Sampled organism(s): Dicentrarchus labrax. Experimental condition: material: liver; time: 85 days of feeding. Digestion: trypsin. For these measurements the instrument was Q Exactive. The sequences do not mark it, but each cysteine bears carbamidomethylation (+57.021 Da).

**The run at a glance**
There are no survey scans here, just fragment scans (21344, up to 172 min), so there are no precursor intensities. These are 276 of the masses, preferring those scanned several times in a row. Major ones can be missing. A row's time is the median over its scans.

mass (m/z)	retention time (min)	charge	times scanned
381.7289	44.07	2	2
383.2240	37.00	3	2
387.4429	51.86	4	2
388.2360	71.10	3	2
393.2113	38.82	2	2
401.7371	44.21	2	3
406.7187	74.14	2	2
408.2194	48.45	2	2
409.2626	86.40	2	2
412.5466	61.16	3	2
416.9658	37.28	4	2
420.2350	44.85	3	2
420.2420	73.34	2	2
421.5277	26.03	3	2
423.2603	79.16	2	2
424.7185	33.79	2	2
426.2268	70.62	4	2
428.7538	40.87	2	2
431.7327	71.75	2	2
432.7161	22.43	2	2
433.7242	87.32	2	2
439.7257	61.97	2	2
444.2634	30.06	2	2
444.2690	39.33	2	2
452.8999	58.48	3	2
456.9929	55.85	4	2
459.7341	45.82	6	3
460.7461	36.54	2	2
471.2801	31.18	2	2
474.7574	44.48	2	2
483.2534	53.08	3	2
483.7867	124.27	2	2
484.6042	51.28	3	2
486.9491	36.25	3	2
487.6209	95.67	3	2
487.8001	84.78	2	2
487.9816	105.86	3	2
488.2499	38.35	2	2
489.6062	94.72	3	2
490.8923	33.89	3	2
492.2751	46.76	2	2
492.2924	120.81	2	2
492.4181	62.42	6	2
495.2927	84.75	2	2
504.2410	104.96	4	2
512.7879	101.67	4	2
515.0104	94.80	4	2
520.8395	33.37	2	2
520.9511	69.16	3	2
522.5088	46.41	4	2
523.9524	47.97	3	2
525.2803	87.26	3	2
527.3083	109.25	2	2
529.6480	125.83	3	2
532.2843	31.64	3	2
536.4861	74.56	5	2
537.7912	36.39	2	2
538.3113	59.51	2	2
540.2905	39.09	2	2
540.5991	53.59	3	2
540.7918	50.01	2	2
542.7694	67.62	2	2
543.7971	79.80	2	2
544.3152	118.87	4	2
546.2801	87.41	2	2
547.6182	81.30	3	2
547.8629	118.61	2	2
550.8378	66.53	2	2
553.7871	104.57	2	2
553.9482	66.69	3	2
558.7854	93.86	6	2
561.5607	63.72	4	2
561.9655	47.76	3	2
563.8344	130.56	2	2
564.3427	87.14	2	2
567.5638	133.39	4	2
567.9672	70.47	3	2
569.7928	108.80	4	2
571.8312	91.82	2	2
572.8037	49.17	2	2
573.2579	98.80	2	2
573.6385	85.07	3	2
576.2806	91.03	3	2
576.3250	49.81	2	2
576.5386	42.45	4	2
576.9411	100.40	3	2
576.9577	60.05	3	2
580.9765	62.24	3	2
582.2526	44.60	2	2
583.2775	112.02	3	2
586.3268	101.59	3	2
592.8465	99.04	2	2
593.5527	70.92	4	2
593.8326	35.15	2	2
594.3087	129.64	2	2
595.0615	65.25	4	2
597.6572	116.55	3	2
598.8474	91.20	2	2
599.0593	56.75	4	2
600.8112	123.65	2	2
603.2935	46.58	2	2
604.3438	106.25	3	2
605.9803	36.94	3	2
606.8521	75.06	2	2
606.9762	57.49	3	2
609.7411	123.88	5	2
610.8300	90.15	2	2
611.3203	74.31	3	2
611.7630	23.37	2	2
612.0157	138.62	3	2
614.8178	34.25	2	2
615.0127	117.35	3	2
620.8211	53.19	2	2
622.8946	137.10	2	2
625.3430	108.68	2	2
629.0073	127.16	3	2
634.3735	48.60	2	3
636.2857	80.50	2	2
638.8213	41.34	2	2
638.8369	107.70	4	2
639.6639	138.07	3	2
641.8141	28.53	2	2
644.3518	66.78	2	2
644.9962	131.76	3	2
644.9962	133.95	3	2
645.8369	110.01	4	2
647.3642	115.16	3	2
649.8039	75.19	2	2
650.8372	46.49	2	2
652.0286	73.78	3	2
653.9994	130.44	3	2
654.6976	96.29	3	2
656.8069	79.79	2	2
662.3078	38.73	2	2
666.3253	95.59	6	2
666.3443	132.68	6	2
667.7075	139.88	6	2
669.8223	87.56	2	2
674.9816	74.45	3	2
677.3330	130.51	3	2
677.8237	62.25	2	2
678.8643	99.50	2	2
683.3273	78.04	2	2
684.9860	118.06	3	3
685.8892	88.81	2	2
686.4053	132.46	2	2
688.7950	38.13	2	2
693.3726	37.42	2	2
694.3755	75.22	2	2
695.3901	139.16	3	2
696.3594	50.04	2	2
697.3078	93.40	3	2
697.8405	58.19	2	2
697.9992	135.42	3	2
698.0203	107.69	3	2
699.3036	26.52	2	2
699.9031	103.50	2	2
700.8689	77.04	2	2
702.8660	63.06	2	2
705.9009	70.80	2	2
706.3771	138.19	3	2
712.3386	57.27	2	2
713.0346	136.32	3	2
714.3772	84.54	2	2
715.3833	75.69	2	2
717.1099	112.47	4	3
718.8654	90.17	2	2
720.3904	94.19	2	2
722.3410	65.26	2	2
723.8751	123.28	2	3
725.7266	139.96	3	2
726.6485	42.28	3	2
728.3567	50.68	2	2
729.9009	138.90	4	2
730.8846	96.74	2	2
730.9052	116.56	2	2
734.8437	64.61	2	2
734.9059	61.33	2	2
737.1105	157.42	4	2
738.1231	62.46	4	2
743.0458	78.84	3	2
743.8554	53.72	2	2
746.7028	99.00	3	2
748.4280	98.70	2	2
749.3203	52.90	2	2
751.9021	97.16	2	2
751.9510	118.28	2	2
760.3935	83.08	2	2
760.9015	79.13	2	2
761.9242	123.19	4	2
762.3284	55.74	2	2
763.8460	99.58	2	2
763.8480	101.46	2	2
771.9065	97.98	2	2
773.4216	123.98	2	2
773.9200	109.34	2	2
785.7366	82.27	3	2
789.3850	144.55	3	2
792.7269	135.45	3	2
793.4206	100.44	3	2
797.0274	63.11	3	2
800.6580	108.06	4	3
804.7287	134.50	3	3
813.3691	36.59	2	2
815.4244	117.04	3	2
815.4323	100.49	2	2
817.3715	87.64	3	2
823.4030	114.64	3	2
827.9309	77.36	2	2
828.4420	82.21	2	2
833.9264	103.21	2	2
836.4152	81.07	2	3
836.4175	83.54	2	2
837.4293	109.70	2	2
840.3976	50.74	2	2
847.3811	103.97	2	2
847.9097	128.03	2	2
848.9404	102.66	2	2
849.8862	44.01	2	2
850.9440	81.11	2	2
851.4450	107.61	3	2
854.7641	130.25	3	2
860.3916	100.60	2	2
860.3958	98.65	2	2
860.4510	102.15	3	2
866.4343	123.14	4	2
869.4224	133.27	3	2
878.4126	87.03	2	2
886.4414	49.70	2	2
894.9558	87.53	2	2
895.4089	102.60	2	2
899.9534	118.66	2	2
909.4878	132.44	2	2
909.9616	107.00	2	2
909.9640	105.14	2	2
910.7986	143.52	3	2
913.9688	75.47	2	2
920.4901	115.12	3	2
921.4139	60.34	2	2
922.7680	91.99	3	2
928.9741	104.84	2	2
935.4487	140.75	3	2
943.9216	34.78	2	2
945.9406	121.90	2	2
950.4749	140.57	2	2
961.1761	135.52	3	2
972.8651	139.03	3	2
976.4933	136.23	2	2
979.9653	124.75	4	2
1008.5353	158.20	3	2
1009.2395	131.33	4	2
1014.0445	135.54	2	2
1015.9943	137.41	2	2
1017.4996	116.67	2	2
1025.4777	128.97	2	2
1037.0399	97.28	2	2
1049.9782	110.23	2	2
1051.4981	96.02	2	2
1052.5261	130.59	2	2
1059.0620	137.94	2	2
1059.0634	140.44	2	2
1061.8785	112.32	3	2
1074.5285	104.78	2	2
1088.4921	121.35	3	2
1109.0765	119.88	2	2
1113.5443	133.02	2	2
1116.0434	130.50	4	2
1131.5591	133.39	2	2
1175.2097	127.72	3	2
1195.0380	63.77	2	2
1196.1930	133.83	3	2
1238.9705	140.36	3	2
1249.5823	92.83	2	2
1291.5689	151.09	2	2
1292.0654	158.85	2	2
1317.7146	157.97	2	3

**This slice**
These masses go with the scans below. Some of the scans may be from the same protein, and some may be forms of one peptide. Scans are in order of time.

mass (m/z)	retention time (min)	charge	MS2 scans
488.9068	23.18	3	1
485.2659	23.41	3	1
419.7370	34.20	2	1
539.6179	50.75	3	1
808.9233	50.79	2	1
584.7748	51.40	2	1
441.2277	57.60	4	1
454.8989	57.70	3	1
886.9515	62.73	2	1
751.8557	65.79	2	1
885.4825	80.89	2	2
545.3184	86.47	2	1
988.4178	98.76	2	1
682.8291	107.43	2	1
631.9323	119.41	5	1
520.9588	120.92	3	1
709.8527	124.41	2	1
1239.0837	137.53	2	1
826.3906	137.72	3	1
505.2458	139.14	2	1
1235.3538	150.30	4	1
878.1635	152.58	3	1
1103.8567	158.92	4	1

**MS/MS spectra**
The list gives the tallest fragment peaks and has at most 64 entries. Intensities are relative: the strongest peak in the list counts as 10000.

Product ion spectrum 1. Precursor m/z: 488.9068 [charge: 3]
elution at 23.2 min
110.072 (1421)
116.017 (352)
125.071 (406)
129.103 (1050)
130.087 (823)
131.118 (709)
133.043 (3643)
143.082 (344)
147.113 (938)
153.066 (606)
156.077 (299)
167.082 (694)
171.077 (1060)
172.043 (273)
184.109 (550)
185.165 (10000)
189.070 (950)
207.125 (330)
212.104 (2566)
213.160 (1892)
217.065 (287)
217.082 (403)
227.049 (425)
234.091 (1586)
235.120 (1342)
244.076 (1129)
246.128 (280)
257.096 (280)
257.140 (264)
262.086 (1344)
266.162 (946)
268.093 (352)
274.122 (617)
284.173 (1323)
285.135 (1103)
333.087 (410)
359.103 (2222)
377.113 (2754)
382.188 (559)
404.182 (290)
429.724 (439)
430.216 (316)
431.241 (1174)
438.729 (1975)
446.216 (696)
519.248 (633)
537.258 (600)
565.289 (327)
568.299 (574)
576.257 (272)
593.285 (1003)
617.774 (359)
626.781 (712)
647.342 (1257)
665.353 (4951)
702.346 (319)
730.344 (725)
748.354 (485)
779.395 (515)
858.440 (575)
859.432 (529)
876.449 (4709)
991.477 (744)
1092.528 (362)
Interpretation: VICTDPNPHFHK (firm)
Fragment ions: [(110.072, "immonium H"), (129.103, "y1-H2O"), (130.087, "y1-NH3"), (133.043, "immonium C(cam)"), (147.113, "y1"), (184.109, "internal-PN-CO"), (185.165, "a2"), (207.125, "internal-PH-CO"), (212.104, "internal-PN"), (213.160, "b2"), (217.082, "internal-TD"), (234.091, "internal-CT-CO"), (235.120, "internal-PH"), (244.076, "internal-CT-H2O"), (246.128, "internal-IC-CO"), (257.140, "internal-HF-CO"), (262.086, "internal-CT"), (266.162, "y2-H2O"), (274.122, "internal-IC"), (284.173, "y2"), (285.135, "internal-HF"), (359.103, "internal-CTD-H2O"), (377.113, "internal-CTD"), (382.188, "internal-PHF"), (430.216, "y7-NH3(2+)"), (431.241, "y3"), (438.729, "y7(2+)"), (446.216, "internal-PNPH"), (519.248, "internal-PHFH"), (568.299, "y4"), (593.285, "internal-PNPHF"), (617.774, "y10-H2O(2+)"), (626.781, "y10(2+)"), (665.353, "y5"), (730.344, "internal-PNPHFH"), (779.395, "y6"), (876.449, "y7"), (991.477, "y8"), (1092.528, "y9")]

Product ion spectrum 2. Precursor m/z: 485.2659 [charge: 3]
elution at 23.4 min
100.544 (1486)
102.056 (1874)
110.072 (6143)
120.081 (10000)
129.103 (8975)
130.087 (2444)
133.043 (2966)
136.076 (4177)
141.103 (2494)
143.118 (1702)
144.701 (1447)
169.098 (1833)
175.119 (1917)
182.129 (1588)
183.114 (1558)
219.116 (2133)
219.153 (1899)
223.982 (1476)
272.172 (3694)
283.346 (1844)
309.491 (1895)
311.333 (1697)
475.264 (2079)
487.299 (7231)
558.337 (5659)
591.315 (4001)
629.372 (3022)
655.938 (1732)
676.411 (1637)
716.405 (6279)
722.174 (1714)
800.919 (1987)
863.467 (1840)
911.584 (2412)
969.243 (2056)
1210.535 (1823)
Interpretation: KAVEYFSAASKPR (firm)
Fragment ions: [(102.056, "immonium E"), (120.081, "immonium F"), (136.076, "immonium Y"), (141.103, "b3-H2O(2+)"), (175.119, "y1"), (182.129, "b2-H2O"), (183.114, "b2-NH3"), (272.172, "y2"), (487.299, "y4"), (558.337, "y5"), (591.315, "b5"), (629.372, "y6"), (716.405, "y7"), (863.467, "y8")]

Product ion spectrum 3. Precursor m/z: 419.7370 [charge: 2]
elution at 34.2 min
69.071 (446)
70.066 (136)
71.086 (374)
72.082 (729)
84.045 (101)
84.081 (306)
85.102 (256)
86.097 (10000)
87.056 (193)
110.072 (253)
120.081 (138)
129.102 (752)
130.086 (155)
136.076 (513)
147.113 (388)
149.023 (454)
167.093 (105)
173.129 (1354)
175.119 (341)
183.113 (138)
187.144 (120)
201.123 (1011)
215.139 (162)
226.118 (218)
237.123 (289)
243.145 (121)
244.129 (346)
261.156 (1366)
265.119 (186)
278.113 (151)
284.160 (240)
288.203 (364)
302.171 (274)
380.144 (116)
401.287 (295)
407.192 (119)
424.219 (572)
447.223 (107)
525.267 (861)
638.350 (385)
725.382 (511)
Interpretation: ISITYNK (firm)
Fragment ions: [(84.081, "immonium K-NH3"), (86.097, "immonium L/I"), (87.056, "immonium N"), (129.102, "y1-H2O"), (130.086, "y1-NH3"), (136.076, "immonium Y"), (147.113, "y1"), (173.129, "a2"), (183.113, "b2-H2O"), (187.144, "internal-IT-CO"), (201.123, "b2"), (215.139, "internal-IT"), (237.123, "internal-TY-CO"), (243.145, "y2-H2O"), (244.129, "y2-NH3"), (261.156, "y2"), (265.119, "internal-TY"), (278.113, "internal-YN"), (284.160, "internal-SIT-H2O"), (302.171, "internal-SIT"), (407.192, "y3-NH3"), (424.219, "y3"), (525.267, "y4"), (638.350, "y5"), (725.382, "y6")]

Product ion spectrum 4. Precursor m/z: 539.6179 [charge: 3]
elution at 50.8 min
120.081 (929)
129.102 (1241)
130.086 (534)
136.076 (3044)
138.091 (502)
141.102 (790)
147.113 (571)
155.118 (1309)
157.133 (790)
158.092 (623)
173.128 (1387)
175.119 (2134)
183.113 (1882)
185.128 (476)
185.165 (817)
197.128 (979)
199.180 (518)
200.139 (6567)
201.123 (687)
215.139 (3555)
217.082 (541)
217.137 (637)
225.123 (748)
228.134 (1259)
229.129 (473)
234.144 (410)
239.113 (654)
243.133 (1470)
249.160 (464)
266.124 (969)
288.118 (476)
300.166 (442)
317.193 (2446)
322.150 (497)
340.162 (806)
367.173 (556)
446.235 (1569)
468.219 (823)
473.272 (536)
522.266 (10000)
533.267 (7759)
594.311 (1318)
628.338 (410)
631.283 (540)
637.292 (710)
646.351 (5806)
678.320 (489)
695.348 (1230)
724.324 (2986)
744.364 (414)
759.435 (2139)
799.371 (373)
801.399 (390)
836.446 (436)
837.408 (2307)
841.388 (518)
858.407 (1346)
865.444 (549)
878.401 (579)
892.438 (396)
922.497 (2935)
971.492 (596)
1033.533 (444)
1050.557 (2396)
Interpretation: NLTTHQYLLSEAAR (firm)
Fragment ions: [(136.076, "immonium Y"), (158.092, "y1-NH3"), (173.128, "internal-LS-CO"), (175.119, "y1"), (183.113, "internal-LS-H2O"), (197.128, "internal-LT-H2O"), (200.139, "a2"), (201.123, "internal-LS"), (215.139, "internal-LT"), (217.082, "internal-SE"), (228.134, "b2"), (229.129, "y2-NH3"), (239.113, "internal-TH"), (266.124, "internal-HQ"), (288.118, "internal-SEA"), (300.166, "y3-NH3"), (317.193, "y3"), (322.150, "internal-TTH-H2O"), (340.162, "internal-TTH"), (367.173, "internal-THQ"), (446.235, "y4"), (468.219, "internal-TTHQ"), (533.267, "y5"), (594.311, "y10(2+)"), (628.338, "y6-H2O"), (646.351, "y6"), (678.320, "b6-NH3"), (695.348, "b6"), (759.435, "y7"), (841.388, "b7-NH3"), (858.407, "b7"), (922.497, "y8"), (971.492, "b8"), (1033.533, "y9-NH3"), (1050.557, "y9")]

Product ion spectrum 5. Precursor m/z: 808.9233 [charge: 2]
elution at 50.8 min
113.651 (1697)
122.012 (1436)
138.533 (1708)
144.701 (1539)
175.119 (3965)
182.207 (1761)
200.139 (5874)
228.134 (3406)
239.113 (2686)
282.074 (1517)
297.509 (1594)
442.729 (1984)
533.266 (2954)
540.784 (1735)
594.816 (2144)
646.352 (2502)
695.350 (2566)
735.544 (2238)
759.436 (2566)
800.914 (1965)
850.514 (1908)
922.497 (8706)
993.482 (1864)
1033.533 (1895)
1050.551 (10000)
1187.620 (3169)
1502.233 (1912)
Same neutral mass as scan 4, at another charge and at about the same time. Recurring here: that scan's b2, b6, y1, y5, y6, y7, y8 and y9.
Interpretation: NLTTHQYLLSEAAR (firm)
Fragment ions: [(175.119, "y1"), (200.139, "a2"), (228.134, "b2"), (239.113, "internal-TH"), (533.266, "y5"), (646.352, "y6"), (695.350, "b6"), (759.436, "y7"), (922.497, "y8"), (1033.533, "y9-NH3"), (1050.551, "y9"), (1187.620, "y10")]

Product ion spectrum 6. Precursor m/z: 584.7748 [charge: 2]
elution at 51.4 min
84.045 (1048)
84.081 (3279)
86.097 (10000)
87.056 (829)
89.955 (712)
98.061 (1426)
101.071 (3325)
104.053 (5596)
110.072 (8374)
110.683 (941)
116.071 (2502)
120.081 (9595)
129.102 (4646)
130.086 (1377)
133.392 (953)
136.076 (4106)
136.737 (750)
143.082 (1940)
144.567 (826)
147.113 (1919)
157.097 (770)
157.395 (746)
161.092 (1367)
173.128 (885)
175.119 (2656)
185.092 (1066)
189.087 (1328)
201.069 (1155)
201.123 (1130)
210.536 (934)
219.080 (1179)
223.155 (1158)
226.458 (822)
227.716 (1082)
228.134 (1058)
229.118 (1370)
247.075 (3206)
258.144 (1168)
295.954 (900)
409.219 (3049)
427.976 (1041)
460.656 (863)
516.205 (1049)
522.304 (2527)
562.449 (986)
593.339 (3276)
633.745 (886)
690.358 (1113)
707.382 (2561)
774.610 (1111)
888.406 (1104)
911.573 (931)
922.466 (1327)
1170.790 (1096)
Interpretation: MDSQNAISFR (firm)
Fragment ions: [(84.045, "immonium Q-NH3"), (86.097, "immonium L/I"), (87.056, "immonium N"), (101.071, "immonium Q"), (104.053, "immonium M"), (120.081, "immonium F"), (173.128, "internal-IS-CO"), (175.119, "y1"), (201.123, "internal-IS"), (219.080, "a2"), (247.075, "b2"), (409.219, "y3"), (522.304, "y4"), (593.339, "y5"), (690.358, "y6-NH3"), (707.382, "y6"), (922.466, "y8")]

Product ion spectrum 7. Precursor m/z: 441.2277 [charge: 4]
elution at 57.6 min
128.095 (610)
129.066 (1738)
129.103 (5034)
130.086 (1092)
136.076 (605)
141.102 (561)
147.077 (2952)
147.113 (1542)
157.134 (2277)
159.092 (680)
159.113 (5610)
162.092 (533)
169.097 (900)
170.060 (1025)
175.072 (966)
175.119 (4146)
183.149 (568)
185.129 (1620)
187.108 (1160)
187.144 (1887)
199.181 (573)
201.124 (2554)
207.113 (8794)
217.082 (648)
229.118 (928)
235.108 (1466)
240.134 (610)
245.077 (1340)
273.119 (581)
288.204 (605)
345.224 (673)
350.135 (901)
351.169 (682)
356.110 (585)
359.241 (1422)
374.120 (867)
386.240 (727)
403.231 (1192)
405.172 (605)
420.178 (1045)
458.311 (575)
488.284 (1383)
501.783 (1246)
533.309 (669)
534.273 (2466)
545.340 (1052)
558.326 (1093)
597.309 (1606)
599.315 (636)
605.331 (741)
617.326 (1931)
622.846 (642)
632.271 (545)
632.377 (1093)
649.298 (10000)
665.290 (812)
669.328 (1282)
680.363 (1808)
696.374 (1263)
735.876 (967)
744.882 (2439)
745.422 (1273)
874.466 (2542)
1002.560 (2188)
Interpretation: SSVEDEIKEKEEAIR (firm)
Fragment ions: [(147.077, "a2"), (175.072, "b2"), (175.119, "y1"), (288.204, "y2"), (356.110, "internal-EDE-H2O"), (359.241, "y3"), (374.120, "internal-EDE"), (386.240, "internal-KEK"), (488.284, "y4"), (501.783, "y8(2+)"), (558.326, "y9(2+)"), (599.315, "y5-H2O"), (617.326, "y5"), (622.846, "y10(2+)"), (680.363, "y11(2+)"), (735.876, "y12-H2O(2+)"), (744.882, "y12(2+)"), (745.422, "y6"), (874.466, "y7"), (1002.560, "y8")]

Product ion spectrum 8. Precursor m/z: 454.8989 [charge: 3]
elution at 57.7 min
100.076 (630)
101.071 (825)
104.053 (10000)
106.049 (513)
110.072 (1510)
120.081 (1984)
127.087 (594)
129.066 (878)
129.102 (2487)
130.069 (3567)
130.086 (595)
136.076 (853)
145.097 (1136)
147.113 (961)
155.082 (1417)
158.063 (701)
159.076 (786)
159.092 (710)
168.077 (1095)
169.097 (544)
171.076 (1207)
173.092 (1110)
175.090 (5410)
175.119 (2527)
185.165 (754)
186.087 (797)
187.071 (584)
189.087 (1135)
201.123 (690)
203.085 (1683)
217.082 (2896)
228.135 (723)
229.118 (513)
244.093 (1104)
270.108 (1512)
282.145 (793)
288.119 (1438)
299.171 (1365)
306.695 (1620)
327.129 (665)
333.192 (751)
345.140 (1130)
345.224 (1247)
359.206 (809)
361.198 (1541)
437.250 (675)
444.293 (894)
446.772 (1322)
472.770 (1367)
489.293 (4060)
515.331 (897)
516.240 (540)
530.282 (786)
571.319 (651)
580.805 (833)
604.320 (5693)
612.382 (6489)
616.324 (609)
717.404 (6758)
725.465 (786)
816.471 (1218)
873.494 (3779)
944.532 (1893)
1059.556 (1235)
Interpretation: MATDAGVIDKWR (firm)
Fragment ions: [(101.071, "internal-AG-CO"), (104.053, "immonium M"), (129.066, "internal-AG"), (145.097, "internal-AT-CO"), (155.082, "internal-AT-H2O"), (159.076, "internal-DA-CO"), (159.092, "immonium W"), (173.092, "internal-AT"), (175.090, "a2"), (175.119, "y1"), (187.071, "internal-DA"), (189.087, "internal-TD-CO"), (201.123, "internal-ID-CO"), (203.085, "b2"), (217.082, "internal-TD"), (228.135, "internal-AGV"), (229.118, "internal-ID"), (244.093, "internal-DAG"), (270.108, "internal-ATD-H2O"), (288.119, "internal-ATD"), (345.140, "internal-TDAG"), (359.206, "y5(2+)"), (361.198, "y2"), (437.250, "y7(2+)"), (472.770, "y8(2+)"), (489.293, "y3"), (530.282, "y9(2+)"), (580.805, "y10(2+)"), (604.320, "y4"), (616.324, "y11(2+)"), (717.404, "y5"), (816.471, "y6"), (873.494, "y7"), (944.532, "y8"), (1059.556, "y9")]

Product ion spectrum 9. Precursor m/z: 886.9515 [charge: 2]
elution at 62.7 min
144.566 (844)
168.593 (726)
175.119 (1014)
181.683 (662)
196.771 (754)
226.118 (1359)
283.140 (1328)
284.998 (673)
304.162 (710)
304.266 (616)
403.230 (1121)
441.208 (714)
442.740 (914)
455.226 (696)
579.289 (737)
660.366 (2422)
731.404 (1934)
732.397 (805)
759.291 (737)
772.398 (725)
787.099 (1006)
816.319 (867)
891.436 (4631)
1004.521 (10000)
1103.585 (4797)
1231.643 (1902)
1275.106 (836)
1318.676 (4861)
Interpretation: TAGPQSQVLCAGTVVER (firm)
Fragment ions: [(175.119, "y1"), (226.118, "internal-PQ"), (283.140, "internal-GPQ"), (304.162, "y2"), (403.230, "y3"), (441.208, "internal-PQSQ"), (455.226, "b5"), (660.366, "y6"), (731.404, "y7"), (772.398, "y14(2+)"), (891.436, "y8"), (1004.521, "y9"), (1103.585, "y10"), (1231.643, "y11"), (1318.676, "y12")]

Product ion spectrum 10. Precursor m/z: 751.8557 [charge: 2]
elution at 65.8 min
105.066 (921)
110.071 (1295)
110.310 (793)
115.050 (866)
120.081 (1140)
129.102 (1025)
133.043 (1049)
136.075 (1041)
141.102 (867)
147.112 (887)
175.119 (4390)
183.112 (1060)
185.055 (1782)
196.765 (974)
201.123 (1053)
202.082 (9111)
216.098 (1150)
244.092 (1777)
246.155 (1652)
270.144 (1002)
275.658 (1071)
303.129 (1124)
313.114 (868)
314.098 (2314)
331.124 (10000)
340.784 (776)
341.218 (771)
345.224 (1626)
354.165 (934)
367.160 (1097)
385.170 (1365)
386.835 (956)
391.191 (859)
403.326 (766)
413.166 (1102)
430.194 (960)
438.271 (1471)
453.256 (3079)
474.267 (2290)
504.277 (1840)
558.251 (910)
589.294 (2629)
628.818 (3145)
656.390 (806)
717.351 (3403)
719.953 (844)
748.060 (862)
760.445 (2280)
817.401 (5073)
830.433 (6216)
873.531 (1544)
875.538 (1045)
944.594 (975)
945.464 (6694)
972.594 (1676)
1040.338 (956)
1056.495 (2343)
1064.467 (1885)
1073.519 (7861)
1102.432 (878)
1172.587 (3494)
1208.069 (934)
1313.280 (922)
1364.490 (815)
Interpretation: SNEVQDLQDEVAR (firm)
Fragment ions: [(175.119, "y1"), (185.055, "b2-NH3"), (202.082, "b2"), (216.098, "internal-NE-CO"), (244.092, "internal-NE"), (246.155, "y2"), (303.129, "a3"), (313.114, "b3-H2O"), (314.098, "b3-NH3"), (331.124, "b3"), (345.224, "y3"), (413.166, "b4-NH3"), (430.194, "b4"), (474.267, "y4"), (558.251, "b5"), (589.294, "y5"), (717.351, "y6"), (830.433, "y7"), (945.464, "y8"), (1056.495, "y9-NH3"), (1073.519, "y9"), (1172.587, "y10")]

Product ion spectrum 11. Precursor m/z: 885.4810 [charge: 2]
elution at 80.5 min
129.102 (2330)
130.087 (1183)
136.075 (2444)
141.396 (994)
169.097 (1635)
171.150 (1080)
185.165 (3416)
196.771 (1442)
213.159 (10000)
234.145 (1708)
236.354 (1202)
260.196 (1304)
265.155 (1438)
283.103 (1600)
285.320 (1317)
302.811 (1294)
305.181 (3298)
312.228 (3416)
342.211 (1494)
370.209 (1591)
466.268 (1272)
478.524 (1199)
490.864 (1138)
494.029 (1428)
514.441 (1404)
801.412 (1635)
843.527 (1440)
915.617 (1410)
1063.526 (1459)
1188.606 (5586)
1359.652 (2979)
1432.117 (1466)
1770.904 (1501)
Interpretation: VLVVGNPANTNCLIASK (good)
Fragment ions: [(129.102, "y1-H2O"), (130.087, "y1-NH3"), (169.097, "internal-PA"), (185.165, "a2"), (213.159, "b2"), (234.145, "y2"), (305.181, "y3"), (312.228, "b3"), (370.209, "internal-VVGN"), (1188.606, "y11")]

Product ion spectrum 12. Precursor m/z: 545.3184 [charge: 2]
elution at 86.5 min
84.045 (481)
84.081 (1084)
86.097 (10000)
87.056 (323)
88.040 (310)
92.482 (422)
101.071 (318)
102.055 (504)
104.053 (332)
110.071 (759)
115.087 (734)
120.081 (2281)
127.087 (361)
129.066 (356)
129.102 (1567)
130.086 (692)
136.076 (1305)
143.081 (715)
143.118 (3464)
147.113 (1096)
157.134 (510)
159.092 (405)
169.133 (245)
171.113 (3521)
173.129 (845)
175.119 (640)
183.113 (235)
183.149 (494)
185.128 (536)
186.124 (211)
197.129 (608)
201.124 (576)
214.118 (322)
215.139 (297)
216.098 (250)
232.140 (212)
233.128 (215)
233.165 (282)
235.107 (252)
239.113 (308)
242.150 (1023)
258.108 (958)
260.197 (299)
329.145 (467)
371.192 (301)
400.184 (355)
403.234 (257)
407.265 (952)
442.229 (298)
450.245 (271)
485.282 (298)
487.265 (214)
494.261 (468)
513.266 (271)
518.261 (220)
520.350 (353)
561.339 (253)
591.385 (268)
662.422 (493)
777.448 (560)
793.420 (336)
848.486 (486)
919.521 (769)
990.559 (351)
Interpretation: VAAADAALFLK (firm)
Fragment ions: [(84.081, "immonium K-NH3"), (86.097, "immonium L/I"), (88.040, "immonium D"), (115.087, "internal-AA-CO"), (120.081, "immonium F"), (129.102, "y1-H2O"), (130.086, "y1-NH3"), (143.081, "internal-AA"), (143.118, "a2"), (147.113, "y1"), (157.134, "internal-AL-CO"), (171.113, "b2"), (185.128, "internal-AL"), (214.118, "internal-AAA"), (242.150, "b3"), (258.108, "internal-AAD"), (260.197, "y2"), (329.145, "internal-AAAD"), (371.192, "internal-DAAL"), (403.234, "internal-AALF"), (407.265, "y3"), (520.350, "y4"), (591.385, "y5"), (662.422, "y6"), (777.448, "y7"), (848.486, "y8"), (919.521, "y9"), (990.559, "y10")]

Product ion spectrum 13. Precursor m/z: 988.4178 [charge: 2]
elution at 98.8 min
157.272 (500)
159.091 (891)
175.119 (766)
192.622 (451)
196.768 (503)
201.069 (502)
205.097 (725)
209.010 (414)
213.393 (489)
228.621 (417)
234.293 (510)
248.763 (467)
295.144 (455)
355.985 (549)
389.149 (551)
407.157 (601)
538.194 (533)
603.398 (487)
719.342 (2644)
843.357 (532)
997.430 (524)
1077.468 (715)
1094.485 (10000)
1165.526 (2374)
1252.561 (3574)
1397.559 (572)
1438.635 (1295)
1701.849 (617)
Interpretation: MGFSDWSAPYDSTQGGNR (good)
Fragment ions: [(159.091, "immonium W"), (175.119, "y1"), (205.097, "internal-GF"), (407.157, "internal-GFSD"), (538.194, "b5"), (719.342, "y7"), (997.430, "y9"), (1077.468, "y10-NH3"), (1094.485, "y10"), (1165.526, "y11"), (1252.561, "y12"), (1438.635, "y13")]

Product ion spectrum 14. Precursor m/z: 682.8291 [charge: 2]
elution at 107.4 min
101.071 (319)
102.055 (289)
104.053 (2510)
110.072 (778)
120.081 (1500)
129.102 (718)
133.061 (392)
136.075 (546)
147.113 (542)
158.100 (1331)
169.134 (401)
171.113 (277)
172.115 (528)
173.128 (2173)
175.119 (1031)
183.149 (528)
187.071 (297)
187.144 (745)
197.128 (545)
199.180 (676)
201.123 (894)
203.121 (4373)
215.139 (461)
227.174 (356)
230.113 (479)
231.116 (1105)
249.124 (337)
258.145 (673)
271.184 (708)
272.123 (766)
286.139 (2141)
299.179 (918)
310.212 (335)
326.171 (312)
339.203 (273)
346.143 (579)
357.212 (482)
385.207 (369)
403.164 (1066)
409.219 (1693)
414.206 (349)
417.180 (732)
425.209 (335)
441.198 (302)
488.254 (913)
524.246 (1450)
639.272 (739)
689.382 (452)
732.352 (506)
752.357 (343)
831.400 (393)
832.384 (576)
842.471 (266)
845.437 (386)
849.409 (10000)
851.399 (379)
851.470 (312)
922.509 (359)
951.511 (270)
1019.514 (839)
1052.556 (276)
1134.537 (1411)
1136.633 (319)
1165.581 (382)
Interpretation: MVDGLPIN[Deamidated]DFSR (firm)
Fragment ions: [(104.053, "immonium M"), (120.081, "immonium F"), (171.113, "internal-GL"), (175.119, "y1"), (203.121, "a2"), (231.116, "b2"), (272.123, "internal-VDG"), (286.139, "internal-DGL"), (326.171, "internal-PIN[Deamidated]"), (346.143, "b3"), (385.207, "internal-VDGL"), (403.164, "b4"), (409.219, "y3"), (425.209, "y7(2+)"), (441.198, "internal-PIN[Deamidated]D"), (524.246, "y4"), (639.272, "y5"), (752.357, "y6"), (831.400, "y7-H2O"), (832.384, "y7-NH3"), (849.409, "y7"), (1019.514, "y9"), (1134.537, "y10")]

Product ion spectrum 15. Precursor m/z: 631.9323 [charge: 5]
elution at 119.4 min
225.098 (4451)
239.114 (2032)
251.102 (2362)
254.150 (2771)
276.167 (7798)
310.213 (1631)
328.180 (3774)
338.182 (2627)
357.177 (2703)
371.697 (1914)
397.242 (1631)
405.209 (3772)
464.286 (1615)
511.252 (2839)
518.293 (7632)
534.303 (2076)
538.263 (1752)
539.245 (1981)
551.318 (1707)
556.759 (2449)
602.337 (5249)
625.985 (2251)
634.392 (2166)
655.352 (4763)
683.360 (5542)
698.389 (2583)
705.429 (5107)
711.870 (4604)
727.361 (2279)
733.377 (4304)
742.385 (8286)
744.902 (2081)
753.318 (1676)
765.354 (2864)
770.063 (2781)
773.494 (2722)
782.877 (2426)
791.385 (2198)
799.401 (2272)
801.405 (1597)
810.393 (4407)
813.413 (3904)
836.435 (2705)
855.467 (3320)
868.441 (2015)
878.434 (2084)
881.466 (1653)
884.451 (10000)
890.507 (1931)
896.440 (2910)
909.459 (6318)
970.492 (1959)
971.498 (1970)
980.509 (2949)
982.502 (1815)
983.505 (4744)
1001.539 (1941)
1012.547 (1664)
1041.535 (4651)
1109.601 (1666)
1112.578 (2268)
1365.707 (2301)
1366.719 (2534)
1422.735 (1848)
Interpretation: unassigned

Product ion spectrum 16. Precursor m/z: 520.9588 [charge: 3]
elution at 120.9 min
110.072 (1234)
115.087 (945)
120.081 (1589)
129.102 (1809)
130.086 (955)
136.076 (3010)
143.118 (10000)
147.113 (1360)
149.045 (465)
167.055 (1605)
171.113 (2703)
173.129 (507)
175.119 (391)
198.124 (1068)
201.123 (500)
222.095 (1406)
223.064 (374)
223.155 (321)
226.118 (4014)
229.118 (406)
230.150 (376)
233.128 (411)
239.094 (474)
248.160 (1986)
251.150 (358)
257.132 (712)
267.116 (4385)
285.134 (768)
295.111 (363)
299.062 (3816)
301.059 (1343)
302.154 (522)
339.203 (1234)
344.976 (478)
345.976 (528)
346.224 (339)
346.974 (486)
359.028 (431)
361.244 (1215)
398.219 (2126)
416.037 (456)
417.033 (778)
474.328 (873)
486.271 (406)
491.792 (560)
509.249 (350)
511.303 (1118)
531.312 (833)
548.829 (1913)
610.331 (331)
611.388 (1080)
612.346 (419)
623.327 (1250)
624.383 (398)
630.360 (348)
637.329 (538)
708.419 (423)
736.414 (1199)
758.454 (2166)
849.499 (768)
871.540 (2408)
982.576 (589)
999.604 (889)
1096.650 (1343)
Interpretation: GLMYPQIFHILTK (firm)
Fragment ions: [(110.072, "immonium H"), (120.081, "immonium F"), (129.102, "y1-H2O"), (130.086, "y1-NH3"), (136.076, "immonium Y"), (143.118, "a2"), (147.113, "y1"), (171.113, "b2"), (198.124, "internal-PQ-CO"), (223.155, "internal-HI-CO"), (226.118, "internal-PQ"), (230.150, "y2-H2O"), (248.160, "y2"), (251.150, "internal-HI"), (267.116, "internal-MY-CO"), (285.134, "internal-FH"), (295.111, "internal-MY"), (302.154, "b3"), (339.203, "internal-PQI"), (361.244, "y3"), (398.219, "internal-IFH"), (474.328, "y4"), (486.271, "internal-PQIF"), (491.792, "y8-NH3(2+)"), (511.303, "internal-IFHI"), (548.829, "y9(2+)"), (611.388, "y5"), (623.327, "internal-PQIFH"), (630.360, "y10(2+)"), (736.414, "internal-PQIFHI"), (758.454, "y6"), (871.540, "y7"), (982.576, "y8-NH3"), (999.604, "y8"), (1096.650, "y9")]

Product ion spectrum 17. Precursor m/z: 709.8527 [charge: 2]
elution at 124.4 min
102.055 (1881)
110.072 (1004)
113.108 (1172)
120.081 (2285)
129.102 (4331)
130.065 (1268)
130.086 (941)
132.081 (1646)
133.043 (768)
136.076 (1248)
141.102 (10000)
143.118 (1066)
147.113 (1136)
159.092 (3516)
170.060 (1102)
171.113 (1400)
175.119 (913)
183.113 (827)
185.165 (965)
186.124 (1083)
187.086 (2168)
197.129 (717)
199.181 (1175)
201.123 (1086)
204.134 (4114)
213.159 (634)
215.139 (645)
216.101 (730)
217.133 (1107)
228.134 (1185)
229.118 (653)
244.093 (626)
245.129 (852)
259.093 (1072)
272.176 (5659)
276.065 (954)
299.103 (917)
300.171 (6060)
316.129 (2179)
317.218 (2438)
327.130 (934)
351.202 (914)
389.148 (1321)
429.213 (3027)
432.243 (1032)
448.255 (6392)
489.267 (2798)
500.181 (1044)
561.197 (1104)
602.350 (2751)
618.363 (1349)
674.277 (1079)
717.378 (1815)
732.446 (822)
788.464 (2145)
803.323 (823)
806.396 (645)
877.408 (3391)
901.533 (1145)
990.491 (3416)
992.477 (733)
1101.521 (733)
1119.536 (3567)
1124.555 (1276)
Interpretation: IWELCDIGDIGK (firm)
Fragment ions: [(102.055, "immonium E"), (129.102, "y1-H2O"), (130.086, "y1-NH3"), (133.043, "immonium C(cam)"), (147.113, "y1"), (159.092, "immonium W"), (186.124, "y2-H2O"), (204.134, "y2"), (272.176, "a2"), (300.171, "b2"), (317.218, "y3"), (389.148, "internal-LCD"), (429.213, "b3"), (432.243, "y4"), (489.267, "y5"), (602.350, "y6"), (717.378, "y7"), (877.408, "y8"), (990.491, "y9"), (1101.521, "y10-H2O"), (1119.536, "y10")]
Likely also present: KLPNDINEAEVIGLGLPFGK, 3+, precursor 708.73. Ions: y3 351.202, y4 448.255, y6 618.363, y8 788.464, b10 1124.555

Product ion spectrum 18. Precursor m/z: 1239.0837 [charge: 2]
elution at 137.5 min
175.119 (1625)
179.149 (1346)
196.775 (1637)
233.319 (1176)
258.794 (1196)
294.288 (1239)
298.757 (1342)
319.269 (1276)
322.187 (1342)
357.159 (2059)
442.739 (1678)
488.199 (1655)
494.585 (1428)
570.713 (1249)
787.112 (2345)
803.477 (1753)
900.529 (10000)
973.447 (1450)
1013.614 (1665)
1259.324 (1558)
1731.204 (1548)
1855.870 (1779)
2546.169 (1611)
Interpretation: MPVCIEDECNSELPPASLLFR (good)
Fragment ions: [(175.119, "y1"), (322.187, "y2"), (357.159, "internal-PVC"), (488.199, "b4"), (803.477, "y7"), (900.529, "y8"), (1013.614, "y9")]

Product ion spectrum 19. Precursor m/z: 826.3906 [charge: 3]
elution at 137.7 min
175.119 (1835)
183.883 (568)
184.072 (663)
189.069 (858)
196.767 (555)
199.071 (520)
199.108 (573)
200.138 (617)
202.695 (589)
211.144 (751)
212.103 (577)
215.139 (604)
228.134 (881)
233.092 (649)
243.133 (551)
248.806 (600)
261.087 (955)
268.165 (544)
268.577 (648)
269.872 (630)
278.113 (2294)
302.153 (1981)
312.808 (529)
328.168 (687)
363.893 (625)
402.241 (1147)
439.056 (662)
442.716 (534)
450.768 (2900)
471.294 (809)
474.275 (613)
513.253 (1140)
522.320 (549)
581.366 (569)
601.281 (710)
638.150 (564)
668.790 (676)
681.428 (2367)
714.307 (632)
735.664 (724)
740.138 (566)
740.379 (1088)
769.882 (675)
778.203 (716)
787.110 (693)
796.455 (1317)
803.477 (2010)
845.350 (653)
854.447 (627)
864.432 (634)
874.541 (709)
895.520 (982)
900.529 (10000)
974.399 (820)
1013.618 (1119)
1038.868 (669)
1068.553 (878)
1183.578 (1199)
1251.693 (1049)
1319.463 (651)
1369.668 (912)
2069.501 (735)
Same neutral mass as scan 18, at another charge and at about the same time. The peaks in common include scan 18's y1, y7, y8 and y9.
Interpretation: MPVCIEDECNSELPPASLLFR (good)
Fragment ions: [(175.119, "y1"), (328.168, "b3"), (402.241, "y7(2+)"), (450.768, "y8(2+)"), (601.281, "b5"), (714.307, "internal-PVCIED"), (803.477, "y7"), (845.350, "b7"), (900.529, "y8"), (974.399, "b8"), (1013.618, "y9")]

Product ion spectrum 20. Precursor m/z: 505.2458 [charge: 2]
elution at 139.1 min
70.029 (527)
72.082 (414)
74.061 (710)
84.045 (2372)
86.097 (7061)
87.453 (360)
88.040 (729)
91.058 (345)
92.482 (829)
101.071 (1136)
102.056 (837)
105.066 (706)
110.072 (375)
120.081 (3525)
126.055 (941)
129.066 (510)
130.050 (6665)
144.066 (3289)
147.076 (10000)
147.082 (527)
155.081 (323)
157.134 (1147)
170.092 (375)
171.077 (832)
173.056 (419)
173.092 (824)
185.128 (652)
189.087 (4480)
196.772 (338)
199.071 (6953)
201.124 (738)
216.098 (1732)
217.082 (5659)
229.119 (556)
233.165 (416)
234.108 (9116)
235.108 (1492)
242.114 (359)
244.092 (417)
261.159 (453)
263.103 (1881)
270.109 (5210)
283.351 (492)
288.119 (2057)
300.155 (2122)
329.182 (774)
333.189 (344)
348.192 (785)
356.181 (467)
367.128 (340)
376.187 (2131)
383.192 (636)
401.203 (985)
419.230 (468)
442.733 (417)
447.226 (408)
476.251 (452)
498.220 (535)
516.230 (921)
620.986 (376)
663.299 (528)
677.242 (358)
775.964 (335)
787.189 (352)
Interpretation: DTALDFLSQ (firm)
Fragment ions: [(74.061, "immonium T"), (84.045, "immonium Q-NH3"), (86.097, "immonium L/I"), (88.040, "a1"), (101.071, "immonium Q"), (120.081, "immonium F"), (129.066, "y1-H2O"), (130.050, "y1-NH3"), (147.076, "y1"), (155.081, "internal-TA-H2O"), (157.134, "internal-AL-CO"), (173.092, "internal-TA"), (185.128, "internal-AL"), (189.087, "a2"), (199.071, "b2-H2O"), (201.124, "internal-LS"), (216.098, "y2-H2O"), (217.082, "b2"), (229.119, "internal-LD"), (233.165, "internal-FL-CO"), (234.108, "y2"), (235.108, "internal-DF-CO"), (261.159, "internal-FL"), (263.103, "internal-DF"), (270.109, "b3-H2O"), (288.119, "b3"), (300.155, "internal-ALD"), (329.182, "y3-H2O"), (348.192, "internal-FLS"), (376.187, "internal-LDF"), (383.192, "b4-H2O"), (401.203, "b4"), (447.226, "internal-ALDF"), (476.251, "y4-H2O"), (498.220, "b5-H2O"), (516.230, "b5"), (663.299, "b6")]

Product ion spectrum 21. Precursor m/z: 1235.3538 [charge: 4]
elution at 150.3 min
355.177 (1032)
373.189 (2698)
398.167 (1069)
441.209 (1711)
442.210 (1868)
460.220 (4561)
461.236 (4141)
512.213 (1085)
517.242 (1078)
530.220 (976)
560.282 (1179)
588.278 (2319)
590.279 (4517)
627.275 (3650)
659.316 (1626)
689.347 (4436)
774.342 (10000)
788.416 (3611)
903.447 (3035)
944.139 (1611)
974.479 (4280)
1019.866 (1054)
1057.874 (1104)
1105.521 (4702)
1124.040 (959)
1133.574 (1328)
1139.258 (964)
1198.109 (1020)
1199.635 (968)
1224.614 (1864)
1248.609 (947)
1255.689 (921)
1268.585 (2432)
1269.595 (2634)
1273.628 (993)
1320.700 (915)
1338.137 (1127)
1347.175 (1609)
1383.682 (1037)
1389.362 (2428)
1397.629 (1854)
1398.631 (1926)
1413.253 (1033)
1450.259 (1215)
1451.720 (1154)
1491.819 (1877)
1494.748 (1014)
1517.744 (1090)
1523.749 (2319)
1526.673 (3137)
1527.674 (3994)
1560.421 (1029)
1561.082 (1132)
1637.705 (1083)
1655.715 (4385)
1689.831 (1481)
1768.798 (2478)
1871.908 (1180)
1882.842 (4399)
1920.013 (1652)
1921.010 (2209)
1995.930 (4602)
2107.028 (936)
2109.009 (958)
Interpretation: no reliable match

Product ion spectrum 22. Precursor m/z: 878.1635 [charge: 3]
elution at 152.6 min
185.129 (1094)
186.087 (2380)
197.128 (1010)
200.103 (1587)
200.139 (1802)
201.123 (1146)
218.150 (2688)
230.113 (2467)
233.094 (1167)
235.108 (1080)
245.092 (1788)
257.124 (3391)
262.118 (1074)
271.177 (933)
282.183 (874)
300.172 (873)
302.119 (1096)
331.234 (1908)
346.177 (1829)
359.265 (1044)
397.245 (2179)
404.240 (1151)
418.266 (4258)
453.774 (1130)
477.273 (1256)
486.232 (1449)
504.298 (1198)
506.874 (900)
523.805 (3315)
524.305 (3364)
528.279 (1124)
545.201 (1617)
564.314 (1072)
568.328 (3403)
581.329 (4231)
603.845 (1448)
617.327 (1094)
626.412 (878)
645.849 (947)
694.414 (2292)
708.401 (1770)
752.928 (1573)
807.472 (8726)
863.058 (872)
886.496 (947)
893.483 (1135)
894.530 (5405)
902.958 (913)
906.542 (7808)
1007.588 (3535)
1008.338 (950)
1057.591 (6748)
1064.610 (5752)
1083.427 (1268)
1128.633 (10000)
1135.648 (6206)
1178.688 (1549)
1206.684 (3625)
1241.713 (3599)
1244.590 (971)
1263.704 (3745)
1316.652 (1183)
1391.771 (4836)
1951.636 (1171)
Interpretation: [Acetyl]-AEPIRVVVTGAAGQIAYSLLYSIAK (firm)
Fragment ions: [(185.129, "internal-IA"), (186.087, "internal-GQ"), (200.103, "internal-GAA"), (200.139, "y2-H2O"), (201.123, "y2-NH3"), (218.150, "y2"), (230.113, "internal-TGA"), (235.108, "internal-AY"), (257.124, "internal-AGQ"), (331.234, "y3"), (404.240, "b7(2+)"), (418.266, "y4"), (453.774, "b8(2+)"), (477.273, "internal-YSLL"), (504.298, "b9(2+)"), (523.805, "b10-H2O(2+)"), (524.305, "b10-H2O(2+) M+1"), (568.328, "b11(2+)"), (581.329, "y5"), (603.845, "b12(2+)"), (694.414, "y6"), (708.401, "b6"), (752.928, "b15(2+)"), (807.472, "b7"), (894.530, "y8"), (906.542, "b8"), (1007.588, "b9"), (1057.591, "y9"), (1064.610, "b10"), (1128.633, "y10"), (1135.648, "b11"), (1178.688, "a12"), (1206.684, "b12"), (1241.713, "y11"), (1263.704, "b13"), (1391.771, "b14")]

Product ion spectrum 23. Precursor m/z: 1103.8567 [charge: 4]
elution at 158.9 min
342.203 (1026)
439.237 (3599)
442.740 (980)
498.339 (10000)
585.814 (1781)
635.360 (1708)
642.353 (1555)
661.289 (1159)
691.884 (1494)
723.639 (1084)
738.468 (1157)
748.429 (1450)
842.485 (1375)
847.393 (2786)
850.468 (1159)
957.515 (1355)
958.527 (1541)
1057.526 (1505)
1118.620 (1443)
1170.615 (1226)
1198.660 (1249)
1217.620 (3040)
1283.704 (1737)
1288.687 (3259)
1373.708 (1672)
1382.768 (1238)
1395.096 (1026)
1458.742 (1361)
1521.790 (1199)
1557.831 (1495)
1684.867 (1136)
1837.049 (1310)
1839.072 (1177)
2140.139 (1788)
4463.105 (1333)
Interpretation: GDVFGKDQPIILVLLDIPPMLPVLDGVVMELQDCALPLLR (good)
Fragment ions: [(342.203, "internal-LLD"), (439.237, "internal-IPPM"), (498.339, "y4"), (585.814, "b11(2+)"), (635.360, "internal-PPMLPV"), (642.353, "b12(2+)"), (691.884, "b13(2+)"), (748.429, "b14(2+)"), (842.485, "y7"), (847.393, "b8"), (957.515, "y8"), (958.527, "y8 M+1"), (1057.526, "b10"), (1170.615, "b11"), (1198.660, "y10"), (1283.704, "b12"), (1288.687, "y23(2+)"), (1382.768, "b13"), (1458.742, "y12"), (1837.049, "b17")]

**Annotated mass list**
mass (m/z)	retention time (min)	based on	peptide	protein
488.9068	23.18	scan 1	VICTDPNPHFHK	Methyltransferase type 11 domain-containing protein (A0A8P4K567)
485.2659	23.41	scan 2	KAVEYFSAASKPR	fam120c
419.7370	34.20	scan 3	ISITYNK	Methyltransferase type 11 domain-containing protein (A0A8P4K567)
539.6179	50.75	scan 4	NLTTHQYLLSEAAR	fam120c
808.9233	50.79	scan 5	NLTTHQYLLSEAAR	fam120c
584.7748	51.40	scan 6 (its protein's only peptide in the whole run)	MDSQNAISFR	ivns1abpa (rests on one peptide)
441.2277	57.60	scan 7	SSVEDEIKEKEEAIR	Epidermal growth factor receptor pathway substrate 15 (A0A8C4IVS3)
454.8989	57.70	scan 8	MATDAGVIDKWR	acp1
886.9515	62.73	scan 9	TAGPQSQVLCAGTVVER	add1
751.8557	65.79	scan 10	SNEVQDLQDEVAR	Epidermal growth factor receptor pathway substrate 15 (A0A8C4IVS3)
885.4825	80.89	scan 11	VLVVGNPANTNCLIASK	Malate dehydrogenase (A0A8C4E2L8)
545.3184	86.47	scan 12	VAAADAALFLK	Epidermal growth factor receptor pathway substrate 15 (A0A8C4IVS3)
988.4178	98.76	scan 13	MGFSDWSAPYDSTQGGNR	fam120c
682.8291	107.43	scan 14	MVDGLPIN[Deamidated]DFSR	Malate dehydrogenase (A0A8C4E2L8)
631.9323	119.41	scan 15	not assigned	-
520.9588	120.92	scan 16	GLMYPQIFHILTK	fam120c
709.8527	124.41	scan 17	IWELCDIGDIGK	Epidermal growth factor receptor pathway substrate 15 (A0A8C4IVS3)
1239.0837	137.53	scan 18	MPVCIEDECNSELPPASLLFR	fam120c
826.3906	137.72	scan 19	MPVCIEDECNSELPPASLLFR	fam120c
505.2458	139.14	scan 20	DTALDFLSQ	Malate dehydrogenase (A0A8C4E2L8)
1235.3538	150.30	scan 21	not assigned	-
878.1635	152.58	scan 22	[Acetyl]-AEPIRVVVTGAAGQIAYSLLYSIAK	Malate dehydrogenase (A0A8C4E2L8)
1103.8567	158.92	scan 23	GDVFGKDQPIILVLLDIPPMLPVLDGVVMELQDCALPLLR	Malate dehydrogenase (A0A8C4E2L8)

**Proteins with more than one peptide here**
- Scans 1 and 3: 2 peptides of Methyltransferase type 11 domain-containing protein (A0A8P4K567). These scans cover residues 76-82 and 127-138 of its 276 residues.
- Scans 2, 4, 5, 13, 16, 18 and 19: 5 peptides of Constitutive coactivator of PPAR-gamma-like protein 2 (fam120c, A0A8P4GN28). These scans cover residues 225-238, 337-349, 429-446, 547-559 and 564-584 of its 1040 residues.
- Scans 7, 10, 12 and 17: 4 peptides of Epidermal growth factor receptor pathway substrate 15 (A0A8C4IVS3). These scans cover residues 32-42, 299-310, 383-397 and 400-412 of its 1034 residues.
- Scans 11, 14, 20, 22 and 23: 5 peptides of Malate dehydrogenase (LOC127355049, A0A8C4E2L8). These scans cover residues 20-84, 144-160, 317-328 and 343-351 of its 351 residues.